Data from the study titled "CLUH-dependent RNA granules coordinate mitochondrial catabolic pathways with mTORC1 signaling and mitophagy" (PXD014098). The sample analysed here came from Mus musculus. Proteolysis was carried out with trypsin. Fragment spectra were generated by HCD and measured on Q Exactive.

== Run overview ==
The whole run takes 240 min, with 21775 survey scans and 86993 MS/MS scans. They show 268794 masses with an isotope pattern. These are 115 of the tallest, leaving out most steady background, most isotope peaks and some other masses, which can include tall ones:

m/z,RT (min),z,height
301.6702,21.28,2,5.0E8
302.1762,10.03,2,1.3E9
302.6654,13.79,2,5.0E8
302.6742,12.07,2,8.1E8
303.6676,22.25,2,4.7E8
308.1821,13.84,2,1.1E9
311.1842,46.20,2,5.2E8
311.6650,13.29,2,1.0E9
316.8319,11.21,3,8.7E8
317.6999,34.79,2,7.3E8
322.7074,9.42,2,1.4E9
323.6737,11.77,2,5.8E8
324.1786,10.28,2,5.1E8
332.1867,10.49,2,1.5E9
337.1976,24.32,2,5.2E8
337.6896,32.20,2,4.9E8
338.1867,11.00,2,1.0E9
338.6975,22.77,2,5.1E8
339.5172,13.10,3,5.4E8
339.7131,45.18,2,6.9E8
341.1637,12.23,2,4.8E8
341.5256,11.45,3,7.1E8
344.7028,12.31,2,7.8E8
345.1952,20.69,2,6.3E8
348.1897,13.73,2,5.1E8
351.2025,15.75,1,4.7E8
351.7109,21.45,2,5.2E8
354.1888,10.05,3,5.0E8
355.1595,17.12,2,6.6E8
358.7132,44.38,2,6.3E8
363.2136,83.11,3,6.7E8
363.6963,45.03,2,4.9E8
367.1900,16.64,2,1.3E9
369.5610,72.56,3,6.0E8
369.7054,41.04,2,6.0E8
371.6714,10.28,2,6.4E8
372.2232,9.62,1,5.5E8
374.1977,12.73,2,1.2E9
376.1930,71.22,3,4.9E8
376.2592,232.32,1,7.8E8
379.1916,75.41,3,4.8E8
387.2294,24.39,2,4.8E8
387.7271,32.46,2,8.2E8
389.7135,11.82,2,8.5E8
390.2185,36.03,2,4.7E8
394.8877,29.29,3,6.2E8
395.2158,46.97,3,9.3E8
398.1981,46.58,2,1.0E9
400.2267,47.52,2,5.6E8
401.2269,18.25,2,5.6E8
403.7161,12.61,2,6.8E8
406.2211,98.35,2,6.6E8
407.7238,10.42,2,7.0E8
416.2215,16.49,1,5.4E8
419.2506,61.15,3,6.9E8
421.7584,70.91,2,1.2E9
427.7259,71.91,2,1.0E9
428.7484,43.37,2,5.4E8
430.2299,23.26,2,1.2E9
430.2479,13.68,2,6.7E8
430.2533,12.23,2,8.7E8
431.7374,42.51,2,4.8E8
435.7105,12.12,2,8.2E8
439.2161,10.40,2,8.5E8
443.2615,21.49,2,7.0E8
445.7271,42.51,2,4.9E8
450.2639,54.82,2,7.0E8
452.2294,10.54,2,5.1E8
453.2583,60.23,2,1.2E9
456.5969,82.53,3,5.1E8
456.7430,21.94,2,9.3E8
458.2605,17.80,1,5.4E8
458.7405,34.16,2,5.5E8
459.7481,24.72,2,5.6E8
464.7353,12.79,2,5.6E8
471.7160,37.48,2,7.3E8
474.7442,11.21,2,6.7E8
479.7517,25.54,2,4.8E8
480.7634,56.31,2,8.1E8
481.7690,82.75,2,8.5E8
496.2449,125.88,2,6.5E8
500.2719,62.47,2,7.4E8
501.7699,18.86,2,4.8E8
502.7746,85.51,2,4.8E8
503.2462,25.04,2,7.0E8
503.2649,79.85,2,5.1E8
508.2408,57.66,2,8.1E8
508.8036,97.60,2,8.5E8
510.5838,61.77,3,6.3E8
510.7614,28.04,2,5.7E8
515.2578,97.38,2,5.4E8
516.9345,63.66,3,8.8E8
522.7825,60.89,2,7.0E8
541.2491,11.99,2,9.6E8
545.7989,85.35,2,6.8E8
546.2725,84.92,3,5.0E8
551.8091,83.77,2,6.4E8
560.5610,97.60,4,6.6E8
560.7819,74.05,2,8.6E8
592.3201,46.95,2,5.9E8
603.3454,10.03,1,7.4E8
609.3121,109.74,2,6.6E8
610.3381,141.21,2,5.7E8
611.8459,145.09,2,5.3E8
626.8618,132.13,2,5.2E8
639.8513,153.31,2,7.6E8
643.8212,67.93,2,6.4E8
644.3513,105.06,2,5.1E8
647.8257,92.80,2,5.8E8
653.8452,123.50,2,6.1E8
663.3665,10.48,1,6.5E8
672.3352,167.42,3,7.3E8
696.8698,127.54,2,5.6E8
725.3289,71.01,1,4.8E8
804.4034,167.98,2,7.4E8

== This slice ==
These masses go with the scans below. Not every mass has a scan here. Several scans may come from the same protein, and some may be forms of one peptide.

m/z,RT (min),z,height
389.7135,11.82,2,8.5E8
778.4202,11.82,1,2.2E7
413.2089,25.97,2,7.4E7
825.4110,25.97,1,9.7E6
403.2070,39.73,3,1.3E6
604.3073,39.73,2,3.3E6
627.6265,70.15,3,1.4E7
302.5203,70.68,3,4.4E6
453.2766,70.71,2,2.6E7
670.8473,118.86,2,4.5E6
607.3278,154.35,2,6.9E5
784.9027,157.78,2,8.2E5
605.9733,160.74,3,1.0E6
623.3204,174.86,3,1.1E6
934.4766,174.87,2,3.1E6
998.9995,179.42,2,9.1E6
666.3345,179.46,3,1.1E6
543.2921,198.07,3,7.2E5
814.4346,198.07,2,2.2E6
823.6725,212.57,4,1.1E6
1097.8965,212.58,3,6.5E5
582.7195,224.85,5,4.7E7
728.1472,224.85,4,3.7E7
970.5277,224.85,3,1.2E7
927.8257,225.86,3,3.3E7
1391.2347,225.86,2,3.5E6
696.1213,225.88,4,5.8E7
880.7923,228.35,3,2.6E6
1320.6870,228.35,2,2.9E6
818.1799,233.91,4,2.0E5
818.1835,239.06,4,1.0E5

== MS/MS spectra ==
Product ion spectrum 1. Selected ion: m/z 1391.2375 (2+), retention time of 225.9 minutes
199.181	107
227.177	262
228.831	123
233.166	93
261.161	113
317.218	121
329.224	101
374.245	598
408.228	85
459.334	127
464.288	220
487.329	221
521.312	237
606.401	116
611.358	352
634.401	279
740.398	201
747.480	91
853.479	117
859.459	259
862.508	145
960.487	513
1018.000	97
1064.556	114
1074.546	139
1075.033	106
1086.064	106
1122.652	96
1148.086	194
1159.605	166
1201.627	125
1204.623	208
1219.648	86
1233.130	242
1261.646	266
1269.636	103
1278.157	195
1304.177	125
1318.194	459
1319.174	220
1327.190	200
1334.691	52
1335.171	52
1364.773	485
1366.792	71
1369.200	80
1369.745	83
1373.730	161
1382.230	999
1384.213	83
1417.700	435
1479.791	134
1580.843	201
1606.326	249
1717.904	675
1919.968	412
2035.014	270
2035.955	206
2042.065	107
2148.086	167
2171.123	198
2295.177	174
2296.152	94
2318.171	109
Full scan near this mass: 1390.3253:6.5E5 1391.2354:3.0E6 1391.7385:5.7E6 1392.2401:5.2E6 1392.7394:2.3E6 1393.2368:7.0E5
Annotation: 317.218 y3 +GLK; 464.288 y4 +F; 611.358 y5 +F; 740.398 y6 +E; 853.479 y7 +L; 1122.652 y9 +RI; 1364.773 y11 +NQ; 1479.791 y12 +D; 1580.843 y13 +T; 1717.904 y14 +H; 859.459 y14 2+; 1919.968 y16 +SD; 960.487 y16 2+; 2035.014 y17 +D; 1018.000 y17 2+; 2148.086 y18 +I; 1074.546 y18 2+; 2295.177 y19 +F; 1148.086 y19 2+; 1204.623 y20 2+ +I; 1278.157 y21 2+ +F; 1334.691 y22 2+ +L; 227.177 b2 +IL; 374.245 b3 +F; 487.329 b4 +I; 634.401 b5 +F; 747.480 b6 +I; 862.508 b7 +D; 1064.556 b9 +SD; 1201.627 b10 +H; 1417.700 b12 +TD; 2042.065 b17; 2171.123 b18 +E; 1086.064 b18 2+; 2318.171 b19 +F; 1159.605 b19 2+; 1233.130 b20 2+ +F; 1261.646 b21 2+ +G; 1318.194 b22 2+ +L; 1269.636 y21-NH3 2+; 199.181 a2; 459.334 a4; 606.401 a5; 1382.230 prec-H2O 2+; 233.166 int LF-CO; 261.161 int LF; 408.228 int FIF; 521.312 int LFIF
Likeliest peptide: ILFIFIDSDHTDNQRILEFFGLK
Chance of being right: 0.99

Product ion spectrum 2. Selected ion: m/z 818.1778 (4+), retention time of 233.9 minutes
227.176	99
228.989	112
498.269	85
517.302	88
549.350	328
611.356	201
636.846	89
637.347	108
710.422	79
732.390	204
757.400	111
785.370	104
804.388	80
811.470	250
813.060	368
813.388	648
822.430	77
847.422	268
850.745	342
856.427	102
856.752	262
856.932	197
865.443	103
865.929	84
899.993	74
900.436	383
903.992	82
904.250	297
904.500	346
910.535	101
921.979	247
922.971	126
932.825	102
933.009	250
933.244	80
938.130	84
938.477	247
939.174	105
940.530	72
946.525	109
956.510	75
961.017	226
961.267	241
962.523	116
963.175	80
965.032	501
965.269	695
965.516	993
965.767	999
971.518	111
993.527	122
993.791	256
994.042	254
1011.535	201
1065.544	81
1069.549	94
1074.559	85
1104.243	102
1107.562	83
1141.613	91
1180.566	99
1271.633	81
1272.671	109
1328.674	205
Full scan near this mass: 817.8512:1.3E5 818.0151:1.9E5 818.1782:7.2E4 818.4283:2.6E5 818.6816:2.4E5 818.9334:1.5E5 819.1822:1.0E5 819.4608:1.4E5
Annotation: 498.269 y4; 710.422 y6 +VI; 811.470 y7 +T; 910.535 y8 +V; 1328.674 y12; 611.356 b6; 757.400 b16 2+; 865.443 b18 2+ +ES; 921.979 b19 2+ +L; 971.518 b20 2+ +V; 1180.566 b24 2+; 856.427 b18-H2O 2+; 856.932 b18-NH3 2+; 962.523 b20-H2O 2+; 1107.562 b23-NH3 2+; 1271.633 b26-H2O 2+
Likeliest peptide: KRTGPAATTLSDTAAAESLVDSSEVTVIGFFK
Chance of being right: 0.90

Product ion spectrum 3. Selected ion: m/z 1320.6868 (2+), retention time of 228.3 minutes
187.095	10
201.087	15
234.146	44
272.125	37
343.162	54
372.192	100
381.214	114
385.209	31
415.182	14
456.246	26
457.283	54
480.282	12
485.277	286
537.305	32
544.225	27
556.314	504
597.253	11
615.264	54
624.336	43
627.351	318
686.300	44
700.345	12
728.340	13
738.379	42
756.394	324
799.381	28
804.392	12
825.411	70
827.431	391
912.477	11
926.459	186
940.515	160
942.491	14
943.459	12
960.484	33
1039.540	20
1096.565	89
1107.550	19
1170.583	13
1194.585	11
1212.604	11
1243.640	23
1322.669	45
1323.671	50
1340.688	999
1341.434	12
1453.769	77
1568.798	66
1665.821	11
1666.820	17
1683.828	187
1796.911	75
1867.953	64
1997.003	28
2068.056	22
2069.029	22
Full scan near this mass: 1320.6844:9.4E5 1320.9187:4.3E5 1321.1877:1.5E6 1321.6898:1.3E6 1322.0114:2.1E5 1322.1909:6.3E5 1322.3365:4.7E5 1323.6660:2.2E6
Annotation: 234.146 y2 +SK; 381.214 y3 +F; 480.282 y4 +V; 537.305 y5 +G; 624.336 y6 +S; 738.379 y7 +N; 825.411 y8 +S; 926.459 y9 +T; 1039.540 y10 +I; 1096.565 y11 +G; 1243.640 y12 +F; 1340.688 y13 +P; 1453.769 y14 +I; 1568.798 y15 +D; 1683.828 y16 +D; 1796.911 y17 +I; 1867.953 y18 +A; 1997.003 y19 +E; 1322.669 y13-H2O; 1323.671 y13-NH3; 1665.821 y16-H2O; 372.192 b3-NH3; 485.277 b4-NH3; 556.314 b5-NH3; 627.351 b6-NH3; 756.394 b7-NH3; 827.431 b8-NH3; 940.515 b9-NH3; 201.087 int AE; 272.125 int AAE; 343.162 int AAEA; 385.209 int LAAE; 415.182 int AIDD; 1666.820 y16-H2O iso1
Likeliest peptide: QFLLAAEAIDDIPFGITSNSGVFSK
Chance of being right: 0.99

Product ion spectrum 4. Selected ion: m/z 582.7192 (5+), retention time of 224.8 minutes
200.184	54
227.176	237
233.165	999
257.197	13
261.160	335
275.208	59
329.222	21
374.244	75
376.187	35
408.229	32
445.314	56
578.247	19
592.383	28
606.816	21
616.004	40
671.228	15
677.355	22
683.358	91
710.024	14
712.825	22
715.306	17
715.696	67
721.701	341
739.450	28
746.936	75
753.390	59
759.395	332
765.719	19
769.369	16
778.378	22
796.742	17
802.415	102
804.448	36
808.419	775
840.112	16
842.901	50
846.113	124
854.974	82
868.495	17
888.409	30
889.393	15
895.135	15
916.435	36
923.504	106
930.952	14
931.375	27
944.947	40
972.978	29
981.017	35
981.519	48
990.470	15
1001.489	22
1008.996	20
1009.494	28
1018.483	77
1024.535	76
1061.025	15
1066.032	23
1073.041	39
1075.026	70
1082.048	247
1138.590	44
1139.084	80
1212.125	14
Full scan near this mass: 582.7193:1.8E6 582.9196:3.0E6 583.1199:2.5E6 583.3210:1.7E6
Compared with scan 1, this peptide measures about 128.10 Da heavier. Shared peaks include that scan's b2 and b3. Shifted by that mass, divided by the ion's charge: scan 1's y3 to 445.314 (y4 here), y4 to 592.383 (y5 here), y5 to 739.450 (y6 here), y6 to 868.495 (y7 here), y14 2+ to 923.504 (y15 2+ here).
Annotation: 275.208 y2 +KK; 445.314 y4 +GL; 592.383 y5 +F; 739.450 y6 +F; 868.495 y7 +E; 746.936 y12 2+; 804.448 y13 2+ +D; 854.974 y14 2+ +T; 923.504 y15 2+ +H; 616.004 y15 3+; 981.017 y16 2+ +D; 1024.535 y17 2+ +S; 683.358 y17 3+; 1082.048 y18 2+ +D; 721.701 y18 3+; 1138.590 y19 2+ +I; 759.395 y19 3+; 1212.125 y20 2+ +F; 808.419 y20 3+; 846.113 y21 3+ +I; 895.135 y22 3+ +F; 227.176 b2 +IL; 374.244 b3 +F; 257.197 y2-H2O; 1073.041 y18-H2O 2+; 233.165 int LF-CO; 261.160 int LF; 376.187 int FID; 408.229 int FIF; 981.519 y16 2+ iso1; 1139.084 y19 2+ iso1
Likeliest peptide: ILFIFIDSDHTDNQRILEFFGLKK
Chance of being right: 0.99

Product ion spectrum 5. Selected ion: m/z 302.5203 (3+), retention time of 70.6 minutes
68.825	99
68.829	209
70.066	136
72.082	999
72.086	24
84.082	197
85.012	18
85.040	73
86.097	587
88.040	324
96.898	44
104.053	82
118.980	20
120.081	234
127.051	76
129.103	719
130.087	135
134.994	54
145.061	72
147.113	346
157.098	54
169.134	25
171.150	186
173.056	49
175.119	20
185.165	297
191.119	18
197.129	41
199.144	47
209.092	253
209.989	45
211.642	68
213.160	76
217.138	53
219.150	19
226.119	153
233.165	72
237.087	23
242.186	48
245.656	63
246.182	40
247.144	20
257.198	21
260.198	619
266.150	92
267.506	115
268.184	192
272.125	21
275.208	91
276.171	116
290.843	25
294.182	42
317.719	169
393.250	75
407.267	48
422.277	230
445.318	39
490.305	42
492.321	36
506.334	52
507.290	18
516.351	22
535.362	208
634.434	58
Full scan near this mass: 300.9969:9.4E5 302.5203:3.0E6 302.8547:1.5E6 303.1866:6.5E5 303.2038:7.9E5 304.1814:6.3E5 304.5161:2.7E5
Annotation: 147.113 y1 +K; 275.208 y2 +K; 422.277 y3 +F; 211.642 y3 2+; 535.362 y4 +L; 268.184 y4 2+; 634.434 y5 +V; 317.719 y5 2+; 173.056 b2 +DG; 272.125 b3 +V; 129.103 y1-H2O; 130.087 y1-NH3; 257.198 y2-H2O; 88.040 a1; 145.061 a2; 157.098 int GV; 171.150 int VV-CO; 185.165 int VL-CO; 199.144 int VV; 213.160 int VL; 276.171 int FK; 72.082 immonium V; 84.082 immonium K-NH3; 86.097 immonium L/I; 120.081 immonium F
Likeliest peptide: DGVVLFKK
Chance of being right: 0.99

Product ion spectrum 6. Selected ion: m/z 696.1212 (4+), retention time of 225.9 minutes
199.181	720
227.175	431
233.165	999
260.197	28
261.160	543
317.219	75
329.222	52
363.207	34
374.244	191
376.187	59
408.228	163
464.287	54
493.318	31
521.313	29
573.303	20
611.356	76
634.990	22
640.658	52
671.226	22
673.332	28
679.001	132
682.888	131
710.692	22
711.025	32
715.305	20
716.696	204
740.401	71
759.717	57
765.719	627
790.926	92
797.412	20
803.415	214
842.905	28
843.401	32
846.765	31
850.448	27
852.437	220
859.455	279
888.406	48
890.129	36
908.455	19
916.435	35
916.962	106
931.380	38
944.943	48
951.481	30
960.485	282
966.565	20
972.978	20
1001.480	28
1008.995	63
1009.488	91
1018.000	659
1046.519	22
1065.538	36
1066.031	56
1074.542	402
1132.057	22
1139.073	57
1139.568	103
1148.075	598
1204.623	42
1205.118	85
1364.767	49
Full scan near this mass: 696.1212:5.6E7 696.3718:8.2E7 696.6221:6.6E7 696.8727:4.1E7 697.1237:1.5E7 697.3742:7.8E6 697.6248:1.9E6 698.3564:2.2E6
The same neutral mass as scan 1, in a different charge state and at about the same time. Shared peaks include that scan's y6, y11, y14 2+, y16 2+, y17 2+, y18 2+, y19 2+ and y20 2+.
Annotation: 260.197 y2 +LK; 317.219 y3 +G; 464.287 y4 +F; 611.356 y5 +F; 740.401 y6 +E; 966.565 y8 +IL; 1364.767 y11 +NQR; 682.888 y11 2+; 790.926 y13 2+ +TD; 859.455 y14 2+ +H; 573.303 y14 3+; 916.962 y15 2+ +D; 960.485 y16 2+ +S; 640.658 y16 3+; 1018.000 y17 2+ +D; 679.001 y17 3+; 1074.542 y18 2+ +I; 716.696 y18 3+; 1148.075 y19 2+ +F; 765.719 y19 3+; 1204.623 y20 2+ +I; 803.415 y20 3+; 852.437 y21 3+ +F; 890.129 y22 3+ +L; 227.175 b2 +IL; 374.244 b3 +F; 908.455 b15 2+; 850.448 y14-H2O 2+; 951.481 y16-H2O 2+; 1008.995 y17-H2O 2+; 1009.488 y17-NH3 2+; 1065.538 y18-H2O 2+; 1066.031 y18-NH3 2+; 1139.073 y19-H2O 2+; 1139.568 y19-NH3 2+; 199.181 a2; 233.165 int LF-CO; 261.160 int LF; 376.187 int FID; 408.228 int FIF; 521.313 int LFIF; 1205.118 y20 2+ iso1
Likeliest peptide: ILFIFIDSDHTDNQRILEFFGLK
Chance of being right: 0.99

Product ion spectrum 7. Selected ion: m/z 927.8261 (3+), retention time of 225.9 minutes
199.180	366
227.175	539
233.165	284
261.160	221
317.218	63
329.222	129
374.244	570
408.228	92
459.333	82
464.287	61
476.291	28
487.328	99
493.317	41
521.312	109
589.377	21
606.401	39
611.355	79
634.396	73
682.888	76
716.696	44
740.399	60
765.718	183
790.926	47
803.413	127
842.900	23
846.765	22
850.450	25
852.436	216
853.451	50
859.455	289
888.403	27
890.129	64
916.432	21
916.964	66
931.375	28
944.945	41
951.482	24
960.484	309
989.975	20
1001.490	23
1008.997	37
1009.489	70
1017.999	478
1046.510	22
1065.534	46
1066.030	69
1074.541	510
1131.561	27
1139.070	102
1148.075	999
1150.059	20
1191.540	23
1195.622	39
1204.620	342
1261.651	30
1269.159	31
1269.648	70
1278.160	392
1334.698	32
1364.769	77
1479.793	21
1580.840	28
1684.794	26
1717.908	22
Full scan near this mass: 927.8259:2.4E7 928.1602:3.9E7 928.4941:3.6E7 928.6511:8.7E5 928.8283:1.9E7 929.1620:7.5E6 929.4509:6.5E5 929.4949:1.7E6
Same neutral mass as scan 6, in a different charge state and at about the same time. Recurring here: that scan's y16 2+, y17 2+, y18 2+, y19 2+, y20 2+, y20 3+, y21 3+ and y22 3+.
Annotation: 317.218 y3 +GLK; 464.287 y4 +F; 611.355 y5 +F; 740.399 y6 +E; 1364.769 y11; 682.888 y11 2+; 1479.793 y12 +D; 1580.840 y13 +T; 790.926 y13 2+; 1717.908 y14 +H; 859.455 y14 2+; 916.964 y15 2+ +D; 960.484 y16 2+ +S; 1017.999 y17 2+ +D; 1074.541 y18 2+ +I; 1148.075 y19 2+ +F; 1204.620 y20 2+ +I; 803.413 y20 3+; 1278.160 y21 2+ +F; 852.436 y21 3+; 1334.698 y22 2+ +L; 890.129 y22 3+; 227.175 b2 +IL; 374.244 b3 +F; 487.328 b4 +I; 634.396 b5 +F; 1261.651 b21 2+; 850.450 y14-H2O 2+; 951.482 y16-H2O 2+; 1008.997 y17-H2O 2+; 1009.489 y17-NH3 2+; 1065.534 y18-H2O 2+; 1066.030 y18-NH3 2+; 1139.070 y19-H2O 2+; 1269.648 y21-NH3 2+; 199.180 a2; 459.333 a4; 606.401 a5; 233.165 int LF-CO; 261.160 int LF; 408.228 int FIF; 521.312 int LFIF
Likeliest peptide: ILFIFIDSDHTDNQRILEFFGLK
Chance of being right: 0.99

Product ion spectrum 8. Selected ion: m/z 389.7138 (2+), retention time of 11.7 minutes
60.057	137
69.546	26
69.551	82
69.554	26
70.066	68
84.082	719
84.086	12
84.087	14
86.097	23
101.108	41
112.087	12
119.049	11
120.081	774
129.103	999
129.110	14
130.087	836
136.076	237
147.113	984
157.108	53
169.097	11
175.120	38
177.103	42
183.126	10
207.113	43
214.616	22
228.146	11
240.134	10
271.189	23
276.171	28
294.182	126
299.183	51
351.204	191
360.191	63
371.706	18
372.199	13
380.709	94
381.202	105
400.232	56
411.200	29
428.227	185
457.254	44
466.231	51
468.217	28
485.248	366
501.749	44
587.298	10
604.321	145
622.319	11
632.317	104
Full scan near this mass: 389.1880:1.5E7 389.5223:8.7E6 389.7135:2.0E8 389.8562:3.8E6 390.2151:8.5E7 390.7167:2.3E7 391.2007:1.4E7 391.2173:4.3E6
Annotation: 147.113 y1 +K; 294.182 y2 +F; 351.204 y3 +G; 622.319 y6 +AAE; 228.146 b2 +RA; 299.183 b3 +A; 428.227 b4 +E; 214.616 b4 2+; 485.248 b5 +G; 632.317 b6 +F; 129.103 y1-H2O; 130.087 y1-NH3; 276.171 y2-H2O; 411.200 b4-NH3; 468.217 b5-NH3; 271.189 a3; 400.232 a4; 457.254 a5; 604.321 a6; 380.709 prec-H2O 2+; 381.202 prec-NH3 2+; 84.082 immonium K-NH3; 101.108 immonium K; 112.087 immonium R-NH3; 120.081 immonium F
Likeliest peptide: RAAEGFK
Chance of being right: 0.99

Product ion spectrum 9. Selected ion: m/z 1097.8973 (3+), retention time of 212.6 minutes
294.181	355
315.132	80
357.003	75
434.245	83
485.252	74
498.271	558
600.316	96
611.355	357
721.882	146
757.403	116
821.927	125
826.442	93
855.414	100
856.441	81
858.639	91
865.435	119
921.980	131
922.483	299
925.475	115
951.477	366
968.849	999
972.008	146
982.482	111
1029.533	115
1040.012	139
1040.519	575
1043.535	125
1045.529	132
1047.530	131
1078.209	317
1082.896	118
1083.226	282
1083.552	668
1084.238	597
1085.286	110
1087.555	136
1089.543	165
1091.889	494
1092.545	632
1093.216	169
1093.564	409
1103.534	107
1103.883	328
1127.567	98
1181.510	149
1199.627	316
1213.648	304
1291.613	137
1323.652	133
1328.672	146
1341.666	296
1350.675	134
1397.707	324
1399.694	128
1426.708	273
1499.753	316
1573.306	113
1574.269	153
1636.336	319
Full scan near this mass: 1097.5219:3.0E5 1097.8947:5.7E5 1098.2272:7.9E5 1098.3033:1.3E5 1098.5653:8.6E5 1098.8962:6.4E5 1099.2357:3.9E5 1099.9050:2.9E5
Annotation: 294.181 y2 +FK; 498.271 y4 +GF; 1213.648 y11; 1350.675 y12 +D(na); 925.475 y17 2+; 611.355 b6; 1199.627 b12; 600.316 b12 2+; 721.882 b15 2+ +TAA; 757.403 b16 2+ +A; 821.927 b17 2+ +E; 865.435 b18 2+ +S; 921.980 b19 2+ +L; 1040.012 b21 2+ +VD(na); 1083.552 b22 2+ +S; 1291.613 b26 2+; 1397.707 b28 2+ +VI; 1499.753 b30 2+ +GF; 1573.306 b31 2+ +F; 434.245 b9-NH3 2+; 856.441 b18-H2O 2+; 1091.889 prec-H2O 3+
Likeliest peptide: KRTGPAATTLSDTAAAESLVDSSEVTVIGFFK, carrying a sodium ion in place of a proton (+21.982 Da) at an undetermined site
Chance of being right: 0.40

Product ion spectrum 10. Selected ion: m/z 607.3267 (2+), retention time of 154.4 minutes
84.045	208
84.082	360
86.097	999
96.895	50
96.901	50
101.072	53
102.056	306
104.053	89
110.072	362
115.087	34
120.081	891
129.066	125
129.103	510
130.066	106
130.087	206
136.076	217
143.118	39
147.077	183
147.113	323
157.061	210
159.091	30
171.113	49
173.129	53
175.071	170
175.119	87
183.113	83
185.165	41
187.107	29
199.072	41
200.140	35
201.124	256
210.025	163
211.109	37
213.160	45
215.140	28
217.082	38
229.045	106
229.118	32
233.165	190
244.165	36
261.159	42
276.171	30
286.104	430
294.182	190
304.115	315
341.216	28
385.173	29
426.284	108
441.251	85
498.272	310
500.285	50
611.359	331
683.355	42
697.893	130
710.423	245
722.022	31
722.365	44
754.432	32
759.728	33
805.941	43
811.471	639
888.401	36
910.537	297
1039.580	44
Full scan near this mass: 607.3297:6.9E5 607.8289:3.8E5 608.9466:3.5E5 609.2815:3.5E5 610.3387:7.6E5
Compared with scan 2, this peptide measures about 2056.04 Da lighter. The peaks in common include that scan's y4, y6, y7 and y8.
Annotation: 147.113 y1 +K; 294.182 y2 +F; 441.251 y3 +F; 498.272 y4 +G; 611.359 y5 +I; 710.423 y6 +V; 811.471 y7 +T; 910.537 y8 +V; 1039.580 y9 +E; 175.071 b2 +SS; 304.115 b3 +E; 129.103 y1-H2O; 130.087 y1-NH3; 276.171 y2-H2O; 157.061 b2-H2O; 286.104 b3-H2O; 385.173 b4-H2O; 147.077 a2; 143.118 int IG-CO; 171.113 int IG; 173.129 int VT-CO; 183.113 int VT-H2O; 185.165 int VI-CO; 199.072 int SE-H2O; 201.124 int VT; 211.109 int EV-H2O; 213.160 int VI; 217.082 int SE; 229.118 int EV; 84.045 immonium E-H2O; 84.082 immonium K-NH3; 86.097 immonium L/I; 102.056 immonium E; 120.081 immonium F
Likeliest peptide: SSEVTVIGFFK
Chance of being right: 0.99

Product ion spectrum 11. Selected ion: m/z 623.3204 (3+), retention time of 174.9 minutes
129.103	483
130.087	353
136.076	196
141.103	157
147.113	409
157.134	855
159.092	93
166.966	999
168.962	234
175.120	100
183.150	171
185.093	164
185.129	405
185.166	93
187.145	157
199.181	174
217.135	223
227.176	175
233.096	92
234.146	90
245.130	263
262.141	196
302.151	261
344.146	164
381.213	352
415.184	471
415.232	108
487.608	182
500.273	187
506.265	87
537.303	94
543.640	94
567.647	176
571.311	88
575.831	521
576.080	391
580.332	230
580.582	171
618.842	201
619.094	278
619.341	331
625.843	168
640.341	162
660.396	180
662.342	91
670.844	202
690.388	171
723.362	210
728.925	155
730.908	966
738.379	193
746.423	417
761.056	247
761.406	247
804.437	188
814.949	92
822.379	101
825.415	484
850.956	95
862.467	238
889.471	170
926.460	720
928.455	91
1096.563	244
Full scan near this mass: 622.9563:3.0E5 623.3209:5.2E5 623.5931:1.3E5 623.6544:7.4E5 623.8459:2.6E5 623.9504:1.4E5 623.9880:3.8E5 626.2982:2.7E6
Against scan 3, this peptide measures about 772.42 Da lighter. Shared peaks include that scan's y2, y3, y5, y7, y8, y9 and y11.
Annotation: 147.113 y1 +K; 234.146 y2 +S; 381.213 y3 +F; 537.303 y5 +GV; 738.379 y7 +NS; 825.415 y8 +S; 926.460 y9 +T; 1096.563 y11 +GI; 670.844 y13 2+ +PF; 185.129 b2 +AI; 415.184 b4 +DD; 129.103 y1-H2O; 130.087 y1-NH3; 157.134 a2; 302.151 int PFG; 344.146 int IDD; 415.232 int IPFG
Likeliest peptide: AIDDIPFGITSNSGVFSK
Chance of being right: 0.99

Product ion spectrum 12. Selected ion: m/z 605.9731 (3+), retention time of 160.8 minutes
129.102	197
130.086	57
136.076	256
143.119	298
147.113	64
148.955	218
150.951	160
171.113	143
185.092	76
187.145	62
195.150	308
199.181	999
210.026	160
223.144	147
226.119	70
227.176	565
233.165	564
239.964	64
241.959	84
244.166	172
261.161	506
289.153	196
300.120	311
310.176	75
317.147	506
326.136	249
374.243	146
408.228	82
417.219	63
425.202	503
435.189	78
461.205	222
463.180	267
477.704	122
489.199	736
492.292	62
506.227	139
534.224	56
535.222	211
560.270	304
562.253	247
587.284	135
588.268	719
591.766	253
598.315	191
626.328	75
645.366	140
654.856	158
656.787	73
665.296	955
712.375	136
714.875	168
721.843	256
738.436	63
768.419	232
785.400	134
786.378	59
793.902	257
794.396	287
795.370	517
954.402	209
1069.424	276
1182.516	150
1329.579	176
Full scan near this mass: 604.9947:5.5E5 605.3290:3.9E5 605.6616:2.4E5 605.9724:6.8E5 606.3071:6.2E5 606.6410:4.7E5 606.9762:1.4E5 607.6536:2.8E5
Annotation: 417.219 y3 +NQR; 317.147 y5 2+ +TD; 954.402 y8 +SD(-h2o)H; 477.704 y8 2+; 1069.424 y9 +D; 535.222 y9 2+; 1182.516 y10 +I; 591.766 y10 2+; 1329.579 y11 +F; 665.296 y11 2+; 721.843 y12 2+ +I; 795.370 y13 2+ +F; 227.176 b2 +IL; 374.243 b3 +F; 656.787 y11-NH3 2+; 786.378 y13-H2O 2+; 199.181 a2; 408.228 int FIF
Likeliest peptide: ILFIFIDSD(-h2o)HTDNQR
Chance of being right: 0.40
Competing matches: ILFIFIDSDHTD(-h2o)NQR (0.25); ILFIFIDS(-h2o)DHTDNQR (0.15); ILFIFIDSDHT(-h2o)DNQR (0.10)
Localization is not certain.

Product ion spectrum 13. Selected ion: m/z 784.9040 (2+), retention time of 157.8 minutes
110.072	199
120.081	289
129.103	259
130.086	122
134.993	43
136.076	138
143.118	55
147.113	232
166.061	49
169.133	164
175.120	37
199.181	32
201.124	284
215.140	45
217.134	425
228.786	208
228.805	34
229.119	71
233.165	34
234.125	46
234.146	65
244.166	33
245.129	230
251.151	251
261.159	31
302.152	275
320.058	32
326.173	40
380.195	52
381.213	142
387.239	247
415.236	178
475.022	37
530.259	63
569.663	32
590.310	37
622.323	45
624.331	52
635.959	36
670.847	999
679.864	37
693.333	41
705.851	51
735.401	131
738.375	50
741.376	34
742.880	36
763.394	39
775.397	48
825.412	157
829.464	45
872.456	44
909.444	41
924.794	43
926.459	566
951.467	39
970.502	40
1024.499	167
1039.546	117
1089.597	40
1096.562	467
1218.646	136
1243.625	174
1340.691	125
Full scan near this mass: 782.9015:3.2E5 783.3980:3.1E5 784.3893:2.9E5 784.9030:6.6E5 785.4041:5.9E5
Relative to scan 11, the neutral mass is about 299.15 Da lighter. Recurring here: scan 11's y1, y2, y3, y7, y8, y9, y11 and y13 2+.
Annotation: 147.113 y1 +K; 234.146 y2 +S; 381.213 y3 +F; 624.331 y6 +SGV; 738.375 y7 +N; 825.412 y8 +S; 926.459 y9 +T; 1039.546 y10 +I; 1096.562 y11 +G; 1243.625 y12 +F; 622.323 y12 2+; 1340.691 y13 +P; 670.847 y13 2+; 229.119 b2 +DI; 326.173 b3 +P; 530.259 b5 +FG; 129.103 y1-H2O; 130.086 y1-NH3; 909.444 y9-NH3; 201.124 a2; 215.140 int IT; 217.134 int PF-CO; 245.129 int PF; 302.152 int PFG; 415.236 int IPFG; 120.081 immonium F
Likeliest peptide: DIPFGITSNSGVFSK
Chance of being right: 0.99

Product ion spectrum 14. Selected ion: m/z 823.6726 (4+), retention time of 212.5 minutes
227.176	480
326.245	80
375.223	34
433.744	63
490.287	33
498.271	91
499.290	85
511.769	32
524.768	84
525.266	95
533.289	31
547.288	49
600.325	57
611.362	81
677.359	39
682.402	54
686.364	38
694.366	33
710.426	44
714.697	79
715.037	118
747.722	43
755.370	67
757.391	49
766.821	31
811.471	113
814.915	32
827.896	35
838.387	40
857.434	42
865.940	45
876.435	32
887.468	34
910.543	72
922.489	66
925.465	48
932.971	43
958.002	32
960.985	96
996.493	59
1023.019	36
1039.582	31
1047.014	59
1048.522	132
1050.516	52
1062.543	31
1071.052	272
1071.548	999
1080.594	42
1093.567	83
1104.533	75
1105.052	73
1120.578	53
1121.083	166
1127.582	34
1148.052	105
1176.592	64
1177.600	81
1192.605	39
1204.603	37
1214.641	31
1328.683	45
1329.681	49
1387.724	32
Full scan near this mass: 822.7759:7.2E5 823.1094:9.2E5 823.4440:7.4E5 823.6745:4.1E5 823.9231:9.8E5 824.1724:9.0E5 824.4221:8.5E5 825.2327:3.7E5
Compared with scan 2, the neutral mass is about 21.98 Da heavier. The peaks in common include that scan's b6, b16 2+, y4, y6, y7, y8 and y12. Shifted by that mass, divided by the ion's charge: that scan's b18 2+ to 876.435, b19 2+ to 932.971.
Annotation: 498.271 y4; 710.426 y6 +VI; 811.471 y7 +T; 910.543 y8 +V; 1039.582 y9 +E; 1328.683 y12 +DSS; 925.465 y17 2+; 960.985 y18 2+ +A; 996.493 y19 2+ +A; 1047.014 y20 2+ +T; 1104.533 y21 2+ +D; 1148.052 y22 2+ +S; 1204.603 y23 2+ +L; 611.362 b6; 682.402 b7 +A; 499.290 b10 2+ +TTL; 600.325 b12 2+ +SD; 686.364 b14 2+ +TA; 757.391 b16 2+ +AA; 876.435 b18 2+ +E(na)S; 932.971 b19 2+ +L; 433.744 b9-H2O 2+; 490.287 b10-H2O 2+; 677.359 b14-H2O 2+; 1329.681 y12 iso1
Likeliest peptide: KRTGPAATTLSDTAAAESLVDSSEVTVIGFFK, carrying a sodium ion in place of a proton (+21.982 Da) at an undetermined site
Chance of being right: 0.90

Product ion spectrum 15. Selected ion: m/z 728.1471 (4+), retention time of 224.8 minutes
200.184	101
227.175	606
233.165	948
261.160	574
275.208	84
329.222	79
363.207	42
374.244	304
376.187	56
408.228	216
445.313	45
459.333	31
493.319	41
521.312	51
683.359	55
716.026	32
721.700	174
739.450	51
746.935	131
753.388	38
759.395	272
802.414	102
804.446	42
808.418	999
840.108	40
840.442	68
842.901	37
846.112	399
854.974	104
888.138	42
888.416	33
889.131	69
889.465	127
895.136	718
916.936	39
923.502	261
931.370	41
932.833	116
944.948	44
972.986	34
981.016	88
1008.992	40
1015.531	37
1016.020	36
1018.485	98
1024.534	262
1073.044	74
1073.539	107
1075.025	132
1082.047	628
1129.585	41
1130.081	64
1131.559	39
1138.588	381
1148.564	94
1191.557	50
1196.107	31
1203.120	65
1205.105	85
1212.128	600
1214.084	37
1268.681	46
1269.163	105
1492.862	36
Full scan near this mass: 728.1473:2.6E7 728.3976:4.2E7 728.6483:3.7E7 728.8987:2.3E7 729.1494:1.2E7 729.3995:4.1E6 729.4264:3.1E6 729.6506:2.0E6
Same neutral mass as scan 4, in a different charge state and at about the same time. Shared peaks include that scan's y18 2+, y18 3+, y19 2+, y19 3+, y20 2+, y20 3+, y21 3+ and y22 3+.
Annotation: 275.208 y2 +KK; 445.313 y4 +GL; 739.450 y6 +FF; 1492.862 y12; 746.935 y12 2+; 804.446 y13 2+ +D; 854.974 y14 2+ +T; 923.502 y15 2+ +H; 981.016 y16 2+ +D; 1024.534 y17 2+ +S; 683.359 y17 3+; 1082.047 y18 2+ +D; 721.700 y18 3+; 1138.588 y19 2+ +I; 759.395 y19 3+; 1212.128 y20 2+ +F; 808.418 y20 3+; 846.112 y21 3+ +I; 895.136 y22 3+ +F; 932.833 y23 3+ +L; 227.175 b2 +IL; 374.244 b3 +F; 1015.531 y17-H2O 2+; 1016.020 y17-NH3 2+; 1073.044 y18-H2O 2+; 1073.539 y18-NH3 2+; 1129.585 y19-H2O 2+; 1130.081 y19-NH3 2+; 1203.120 y20-H2O 2+; 233.165 int LF-CO; 261.160 int LF; 376.187 int FID; 408.228 int FIF; 521.312 int LFIF
Likeliest peptide: ILFIFIDSDHTDNQRILEFFGLKK
Chance of being right: 0.99

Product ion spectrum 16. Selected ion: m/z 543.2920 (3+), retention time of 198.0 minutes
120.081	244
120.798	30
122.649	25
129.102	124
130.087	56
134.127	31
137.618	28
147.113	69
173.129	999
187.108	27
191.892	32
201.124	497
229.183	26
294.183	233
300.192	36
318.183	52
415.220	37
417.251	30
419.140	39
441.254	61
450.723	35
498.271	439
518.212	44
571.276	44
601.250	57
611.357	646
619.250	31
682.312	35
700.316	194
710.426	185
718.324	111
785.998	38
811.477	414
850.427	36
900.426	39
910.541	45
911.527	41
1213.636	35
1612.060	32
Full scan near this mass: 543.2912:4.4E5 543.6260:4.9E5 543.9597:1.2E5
Relative to scan 10, this peptide measures about 414.22 Da heavier. Recurring here: that scan's y1, y2, y3, y4, y5, y6, y7 and y8. Moved by the same mass: that scan's b3 to 718.324 (b7 here).
Annotation: 147.113 y1 +K; 294.183 y2 +F; 441.254 y3 +F; 498.271 y4 +G; 611.357 y5 +I; 710.426 y6 +V; 811.477 y7 +T; 910.541 y8 +V; 1213.636 y11 +SSE; 201.124 b2 +SL; 300.192 b3 +V; 415.220 b4 +D; 718.324 b7 +SSE; 129.102 y1-H2O; 130.087 y1-NH3; 571.276 b6-H2O; 700.316 b7-H2O; 900.426 b9-H2O; 173.129 a2; 318.183 int IGF; 417.251 int VIGF; 419.140 int DSSE; 120.081 immonium F
Likeliest peptide: SLVDSSEVTVIGFFK
Chance of being right: 0.99

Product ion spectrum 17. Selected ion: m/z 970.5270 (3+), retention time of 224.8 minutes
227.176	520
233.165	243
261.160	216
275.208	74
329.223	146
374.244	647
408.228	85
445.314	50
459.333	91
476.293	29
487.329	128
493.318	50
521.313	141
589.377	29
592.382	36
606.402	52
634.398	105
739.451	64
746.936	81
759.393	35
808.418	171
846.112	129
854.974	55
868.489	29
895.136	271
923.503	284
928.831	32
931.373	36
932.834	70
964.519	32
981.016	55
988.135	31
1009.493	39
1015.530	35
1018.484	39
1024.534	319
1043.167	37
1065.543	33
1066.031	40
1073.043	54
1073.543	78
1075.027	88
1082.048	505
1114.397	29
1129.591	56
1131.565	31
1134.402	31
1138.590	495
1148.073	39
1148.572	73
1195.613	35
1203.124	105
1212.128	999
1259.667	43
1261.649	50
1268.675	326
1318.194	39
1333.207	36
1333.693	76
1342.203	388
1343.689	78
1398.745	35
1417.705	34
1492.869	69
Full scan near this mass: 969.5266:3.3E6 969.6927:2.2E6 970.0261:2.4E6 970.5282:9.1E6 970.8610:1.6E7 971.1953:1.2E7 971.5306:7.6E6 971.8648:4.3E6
Same neutral mass as scan 15, in a different charge state and at about the same time. The peaks in common include scan 15's y16 2+, y17 2+, y18 2+, y19 2+, y20 2+, y21 3+, y22 3+ and y23 3+.
Annotation: 275.208 y2 +KK; 445.314 y4 +GL; 592.382 y5 +F; 739.451 y6 +F; 868.489 y7 +E; 1492.869 y12; 746.936 y12 2+; 854.974 y14 2+ +TD; 923.503 y15 2+ +H; 981.016 y16 2+ +D; 1024.534 y17 2+ +S; 1082.048 y18 2+ +D; 1138.590 y19 2+ +I; 1212.128 y20 2+ +F; 1268.675 y21 2+ +I; 846.112 y21 3+; 1342.203 y22 2+ +F; 895.136 y22 3+; 1398.745 y23 2+ +L; 932.834 y23 3+; 227.176 b2 +IL; 374.244 b3 +F; 487.329 b4 +I; 634.398 b5 +F; 1417.705 b12; 1261.649 b21 2+; 1318.194 b22 2+ +L; 1015.530 y17-H2O 2+; 1073.043 y18-H2O 2+; 1073.543 y18-NH3 2+; 1129.591 y19-H2O 2+; 1203.124 y20-H2O 2+; 1259.667 y21-H2O 2+; 1333.207 y22-H2O 2+; 1333.693 y22-NH3 2+; 459.333 a4; 606.402 a5; 964.519 prec-H2O 3+; 233.165 int LF-CO; 261.160 int LF; 408.228 int FIF; 521.313 int LFIF
Likeliest peptide: ILFIFIDSDHTDNQRILEFFGLKK
Chance of being right: 0.99

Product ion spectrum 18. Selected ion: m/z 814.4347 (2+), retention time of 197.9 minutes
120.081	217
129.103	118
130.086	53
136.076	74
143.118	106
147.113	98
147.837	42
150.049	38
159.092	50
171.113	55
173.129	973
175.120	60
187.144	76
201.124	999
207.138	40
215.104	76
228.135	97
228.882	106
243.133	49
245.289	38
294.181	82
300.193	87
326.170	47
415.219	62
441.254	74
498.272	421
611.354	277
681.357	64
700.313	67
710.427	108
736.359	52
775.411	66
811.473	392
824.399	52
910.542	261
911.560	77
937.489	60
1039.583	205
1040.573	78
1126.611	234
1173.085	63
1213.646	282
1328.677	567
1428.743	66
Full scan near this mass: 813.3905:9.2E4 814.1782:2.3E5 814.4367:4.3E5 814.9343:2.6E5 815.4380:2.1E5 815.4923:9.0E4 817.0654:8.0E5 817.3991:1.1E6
Same neutral mass as scan 16, in a different charge state and at about the same time. The peaks in common include scan 16's y2, y3, y4, y5, y6, y7, y8 and y11.
Annotation: 147.113 y1 +K; 294.181 y2 +F; 441.254 y3 +F; 498.272 y4 +G; 611.354 y5 +I; 710.427 y6 +V; 811.473 y7 +T; 910.542 y8 +V; 1039.583 y9 +E; 1126.611 y10 +S; 1213.646 y11 +S; 1328.677 y12 +D; 201.124 b2 +SL; 300.193 b3 +V; 415.219 b4 +D; 129.103 y1-H2O; 130.086 y1-NH3; 700.313 b7-H2O; 173.129 a2; 143.118 int IG-CO; 171.113 int IG; 215.104 int VD; 120.081 immonium F
Likeliest peptide: SLVDSSEVTVIGFFK
Chance of being right: 0.99

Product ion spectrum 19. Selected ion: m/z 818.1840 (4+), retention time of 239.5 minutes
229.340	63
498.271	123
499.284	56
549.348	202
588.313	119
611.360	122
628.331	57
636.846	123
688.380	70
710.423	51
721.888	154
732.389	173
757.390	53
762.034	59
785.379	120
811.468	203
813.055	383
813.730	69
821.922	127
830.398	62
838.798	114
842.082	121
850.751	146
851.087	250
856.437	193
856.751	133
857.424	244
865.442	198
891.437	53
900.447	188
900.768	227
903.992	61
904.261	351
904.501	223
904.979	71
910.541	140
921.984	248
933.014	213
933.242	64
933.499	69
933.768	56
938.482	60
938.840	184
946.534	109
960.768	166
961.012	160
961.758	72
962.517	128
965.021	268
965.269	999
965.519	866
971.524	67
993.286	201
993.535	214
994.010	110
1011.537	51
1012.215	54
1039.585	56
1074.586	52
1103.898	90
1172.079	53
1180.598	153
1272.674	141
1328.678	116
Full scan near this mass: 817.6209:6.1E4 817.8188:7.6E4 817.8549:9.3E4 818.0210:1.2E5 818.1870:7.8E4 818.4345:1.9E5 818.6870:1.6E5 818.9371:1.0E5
Same precursor as scan 2, but 6 min later. Recurring here: scan 2's b18 2+, b19 2+, b20 2+, y4, y6, y7, y8 and y12.
Annotation: 498.271 y4; 710.423 y6 +VI; 811.468 y7 +T; 910.541 y8 +V; 1039.585 y9 +E; 1328.678 y12 +DSS; 611.360 b6; 499.284 b10 2+; 721.888 b15 2+; 757.390 b16 2+ +A; 821.922 b17 2+ +E; 865.442 b18 2+ +S; 921.984 b19 2+ +L; 971.524 b20 2+ +V; 1180.598 b24 2+; 856.437 b18-H2O 2+; 962.517 b20-H2O 2+; 1172.079 b24-NH3 2+
Likeliest peptide: KRTGPAATTLSDTAAAESLVDSSEVTVIGFFK
Chance of being right: 0.90

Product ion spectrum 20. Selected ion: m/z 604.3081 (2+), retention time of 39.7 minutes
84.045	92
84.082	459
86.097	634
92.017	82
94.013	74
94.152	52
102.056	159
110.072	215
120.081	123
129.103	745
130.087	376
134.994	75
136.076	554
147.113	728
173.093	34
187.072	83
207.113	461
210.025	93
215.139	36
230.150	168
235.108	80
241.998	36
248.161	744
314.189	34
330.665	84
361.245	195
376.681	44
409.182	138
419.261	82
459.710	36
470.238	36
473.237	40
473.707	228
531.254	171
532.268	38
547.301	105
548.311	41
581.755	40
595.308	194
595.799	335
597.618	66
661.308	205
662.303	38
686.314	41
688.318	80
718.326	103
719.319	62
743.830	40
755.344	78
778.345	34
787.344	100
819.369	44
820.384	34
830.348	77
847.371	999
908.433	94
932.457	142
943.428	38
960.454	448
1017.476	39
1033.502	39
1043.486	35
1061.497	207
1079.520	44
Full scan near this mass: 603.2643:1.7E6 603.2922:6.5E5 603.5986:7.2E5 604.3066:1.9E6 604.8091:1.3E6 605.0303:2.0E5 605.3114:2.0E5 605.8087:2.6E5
Annotation: 147.113 y1 +K; 248.161 y2 +T; 361.245 y3 +I; 532.268 b4; 661.308 b5 +E; 718.326 b6 +G; 847.371 b7 +E; 960.454 b8 +I; 1061.497 b9 +T; 531.254 b9 2+; 129.103 y1-H2O; 130.087 y1-NH3; 230.150 y2-H2O; 1033.502 y9-H2O; 830.348 b7-NH3; 943.428 b8-NH3; 1043.486 b9-H2O; 819.369 a7; 932.457 a8; 595.308 prec-H2O 2+; 595.799 prec-NH3 2+; 187.072 int EG; 215.139 int IT; 84.045 immonium E-H2O; 84.082 immonium K-NH3; 86.097 immonium L/I; 102.056 immonium E; 120.081 immonium F
Likeliest peptide: RNNFEGEITK
Chance of being right: 0.99

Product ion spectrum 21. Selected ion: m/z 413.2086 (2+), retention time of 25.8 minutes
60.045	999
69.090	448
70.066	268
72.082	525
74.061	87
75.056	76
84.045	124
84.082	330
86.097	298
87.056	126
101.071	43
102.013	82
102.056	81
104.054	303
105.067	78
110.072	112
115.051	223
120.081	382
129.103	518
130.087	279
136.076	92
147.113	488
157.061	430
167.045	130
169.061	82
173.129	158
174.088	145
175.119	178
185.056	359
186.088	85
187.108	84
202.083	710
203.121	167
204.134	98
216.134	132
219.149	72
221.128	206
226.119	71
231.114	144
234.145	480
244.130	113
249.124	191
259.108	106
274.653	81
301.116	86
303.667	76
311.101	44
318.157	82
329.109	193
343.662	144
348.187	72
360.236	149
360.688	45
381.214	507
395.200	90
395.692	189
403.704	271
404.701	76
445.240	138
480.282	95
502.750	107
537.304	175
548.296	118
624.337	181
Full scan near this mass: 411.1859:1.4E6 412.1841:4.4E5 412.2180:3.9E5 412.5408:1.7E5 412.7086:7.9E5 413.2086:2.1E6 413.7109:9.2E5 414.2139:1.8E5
Compared with scan 13, this peptide measures about 743.39 Da lighter. Shared peaks include that scan's y1, y2, y3 and y6.
Annotation: 147.113 y1 +K; 234.145 y2 +S; 381.214 y3 +F; 480.282 y4 +V; 537.304 y5 +G; 624.337 y6 +S; 202.083 b2 +SN; 129.103 y1-H2O; 130.087 y1-NH3; 216.134 y2-H2O; 303.667 y6-H2O 2+; 360.688 y7-H2O 2+; 185.056 b2-NH3; 329.109 b4-NH3; 60.045 a1; 174.088 a2; 226.119 int SGV-H2O; 244.130 int SGV; 72.082 immonium V; 84.082 immonium K-NH3; 87.056 immonium N; 120.081 immonium F
Likeliest peptide: SNSGVFSK
Chance of being right: 0.99

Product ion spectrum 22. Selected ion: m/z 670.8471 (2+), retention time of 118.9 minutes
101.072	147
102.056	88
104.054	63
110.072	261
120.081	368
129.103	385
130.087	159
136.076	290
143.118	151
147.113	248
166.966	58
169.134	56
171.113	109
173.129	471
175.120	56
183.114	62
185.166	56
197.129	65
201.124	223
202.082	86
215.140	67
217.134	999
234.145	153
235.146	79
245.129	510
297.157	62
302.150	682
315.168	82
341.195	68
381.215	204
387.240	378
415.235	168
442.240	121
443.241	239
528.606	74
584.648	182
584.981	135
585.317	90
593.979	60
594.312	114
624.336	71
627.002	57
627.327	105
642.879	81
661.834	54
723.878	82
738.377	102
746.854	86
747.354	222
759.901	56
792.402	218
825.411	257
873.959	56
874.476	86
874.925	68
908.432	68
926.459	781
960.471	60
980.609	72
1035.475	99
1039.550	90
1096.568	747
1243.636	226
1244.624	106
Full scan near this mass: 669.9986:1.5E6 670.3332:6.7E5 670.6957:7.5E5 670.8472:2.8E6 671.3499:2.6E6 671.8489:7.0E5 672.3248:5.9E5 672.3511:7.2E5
Against scan 13, the neutral mass is about 228.11 Da lighter. The peaks in common include that scan's y3, y6, y7, y8, y9, y10, y11 and y12. Moved by the same mass: that scan's b5 to 302.150 (b3 here).
Annotation: 147.113 y1 +K; 234.145 y2 +S; 381.215 y3 +F; 624.336 y6 +SGV; 738.377 y7 +N; 825.411 y8 +S; 926.459 y9 +T; 1039.550 y10 +I; 1096.568 y11 +G; 1243.636 y12 +F; 245.129 b2 +PF; 302.150 b3 +G; 415.235 b4 +I; 129.103 y1-H2O; 130.087 y1-NH3; 217.134 a2; 387.240 a4; 143.118 int GI-CO; 171.113 int GI; 197.129 int IT-H2O; 202.082 int SN; 215.140 int IT; 120.081 immonium F
Likeliest peptide: PFGITSNSGVFSK
Chance of being right: 0.99

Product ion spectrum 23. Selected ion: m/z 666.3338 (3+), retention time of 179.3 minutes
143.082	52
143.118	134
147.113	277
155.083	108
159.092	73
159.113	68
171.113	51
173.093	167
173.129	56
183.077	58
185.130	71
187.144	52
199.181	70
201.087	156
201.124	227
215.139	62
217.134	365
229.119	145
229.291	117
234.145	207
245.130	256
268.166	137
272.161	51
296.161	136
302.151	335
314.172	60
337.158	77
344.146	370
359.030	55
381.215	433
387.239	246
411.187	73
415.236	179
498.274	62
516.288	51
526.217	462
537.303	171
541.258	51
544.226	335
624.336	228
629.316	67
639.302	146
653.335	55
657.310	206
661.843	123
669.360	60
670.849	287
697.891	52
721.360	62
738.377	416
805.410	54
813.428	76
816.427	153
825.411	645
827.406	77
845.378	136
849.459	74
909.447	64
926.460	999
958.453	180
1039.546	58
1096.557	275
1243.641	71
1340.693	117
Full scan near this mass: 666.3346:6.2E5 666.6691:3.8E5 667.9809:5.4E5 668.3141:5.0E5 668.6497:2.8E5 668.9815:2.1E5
Against scan 11, the neutral mass is about 129.04 Da heavier. The peaks in common include that scan's y2, y3, y5, y7, y8, y9, y11 and y13 2+. Moved by the same mass: that scan's b2 to 314.172 (b3 here), b4 to 544.226 (b5 here).
Annotation: 147.113 y1 +K; 234.145 y2 +S; 381.215 y3 +F; 537.303 y5 +GV; 624.336 y6 +S; 738.377 y7 +N; 825.411 y8 +S; 926.460 y9 +T; 1039.546 y10 +I; 1096.557 y11 +G; 1243.641 y12 +F; 1340.693 y13 +P; 670.849 y13 2+; 201.087 b2 +EA; 314.172 b3 +I; 544.226 b5 +DD; 657.310 b6 +I; 958.453 b9 +PFG; 661.843 y13-H2O 2+; 183.077 b2-H2O; 296.161 b3-H2O; 411.187 b4-H2O; 526.217 b5-H2O; 639.302 b6-H2O; 173.093 a2; 629.316 a6; 143.118 int GI-CO; 171.113 int GI; 185.130 int AI; 187.144 int IT-CO; 201.124 int ID-CO; 215.139 int IT; 217.134 int PF-CO; 229.119 int ID; 245.130 int PF; 272.161 int GIT; 302.151 int PFG; 344.146 int IDD; 415.236 int IPFG
Likeliest peptide: EAIDDIPFGITSNSGVFSK
Chance of being right: 0.99

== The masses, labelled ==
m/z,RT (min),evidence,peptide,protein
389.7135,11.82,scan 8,RAAEGFK,P4hb
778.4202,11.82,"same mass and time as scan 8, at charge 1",RAAEGFK,P4hb
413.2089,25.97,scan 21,SNSGVFSK,P4hb
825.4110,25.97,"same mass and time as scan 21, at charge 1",SNSGVFSK,P4hb
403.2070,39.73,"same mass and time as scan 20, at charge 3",RNNFEGEITK,P4hb
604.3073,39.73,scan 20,RNNFEGEITK,P4hb
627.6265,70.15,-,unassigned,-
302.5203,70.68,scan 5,DGVVLFKK,P4hb
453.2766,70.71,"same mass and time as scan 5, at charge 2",DGVVLFKK,P4hb
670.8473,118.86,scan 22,PFGITSNSGVFSK,P4hb
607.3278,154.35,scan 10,SSEVTVIGFFK,P4hb
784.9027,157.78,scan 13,DIPFGITSNSGVFSK,P4hb
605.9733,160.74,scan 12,ILFIFIDSD(-h2o)HTDNQR (site uncertain),P4hb
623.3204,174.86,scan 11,AIDDIPFGITSNSGVFSK,P4hb
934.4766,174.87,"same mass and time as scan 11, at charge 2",AIDDIPFGITSNSGVFSK,P4hb
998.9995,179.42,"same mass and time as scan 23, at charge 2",EAIDDIPFGITSNSGVFSK,P4hb
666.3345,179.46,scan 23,EAIDDIPFGITSNSGVFSK,P4hb
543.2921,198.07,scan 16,SLVDSSEVTVIGFFK,P4hb
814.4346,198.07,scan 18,SLVDSSEVTVIGFFK,P4hb
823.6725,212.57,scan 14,"KRTGPAATTLSDTAAAESLVDSSEVTVIGFFK and a sodium ion in place of a proton (+21.982 Da), position not fixed by the fragments",P4hb
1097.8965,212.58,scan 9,"KRTGPAATTLSDTAAAESLVDSSEVTVIGFFK and a sodium ion in place of a proton (+21.982 Da), position not fixed by the fragments (only a guess)","P4hb, if the peptide is right"
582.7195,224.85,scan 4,ILFIFIDSDHTDNQRILEFFGLKK,P4hb
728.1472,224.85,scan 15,ILFIFIDSDHTDNQRILEFFGLKK,P4hb
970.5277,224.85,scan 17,ILFIFIDSDHTDNQRILEFFGLKK,P4hb
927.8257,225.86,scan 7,ILFIFIDSDHTDNQRILEFFGLK,P4hb
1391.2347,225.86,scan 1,ILFIFIDSDHTDNQRILEFFGLK,P4hb
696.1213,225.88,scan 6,ILFIFIDSDHTDNQRILEFFGLK,P4hb
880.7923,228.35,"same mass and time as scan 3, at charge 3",QFLLAAEAIDDIPFGITSNSGVFSK,P4hb
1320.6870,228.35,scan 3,QFLLAAEAIDDIPFGITSNSGVFSK,P4hb
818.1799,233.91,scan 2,KRTGPAATTLSDTAAAESLVDSSEVTVIGFFK,P4hb
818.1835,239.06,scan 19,KRTGPAATTLSDTAAAESLVDSSEVTVIGFFK,P4hb

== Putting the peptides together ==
- Scans 1, 2, 3, 4, 5, 6, 7, 8, 10, 11, 12, 13, 14, 15, 16, 17, 18, 19, 20, 21, 22 and 23: 15 peptides of Protein disulfide-isomerase (P4hb, P09103). These scans cover residues 133-164, 173-197, 203-210, 215-224, 279-285 and 288-311 of its 509 residues. Scan 9 may belong here too.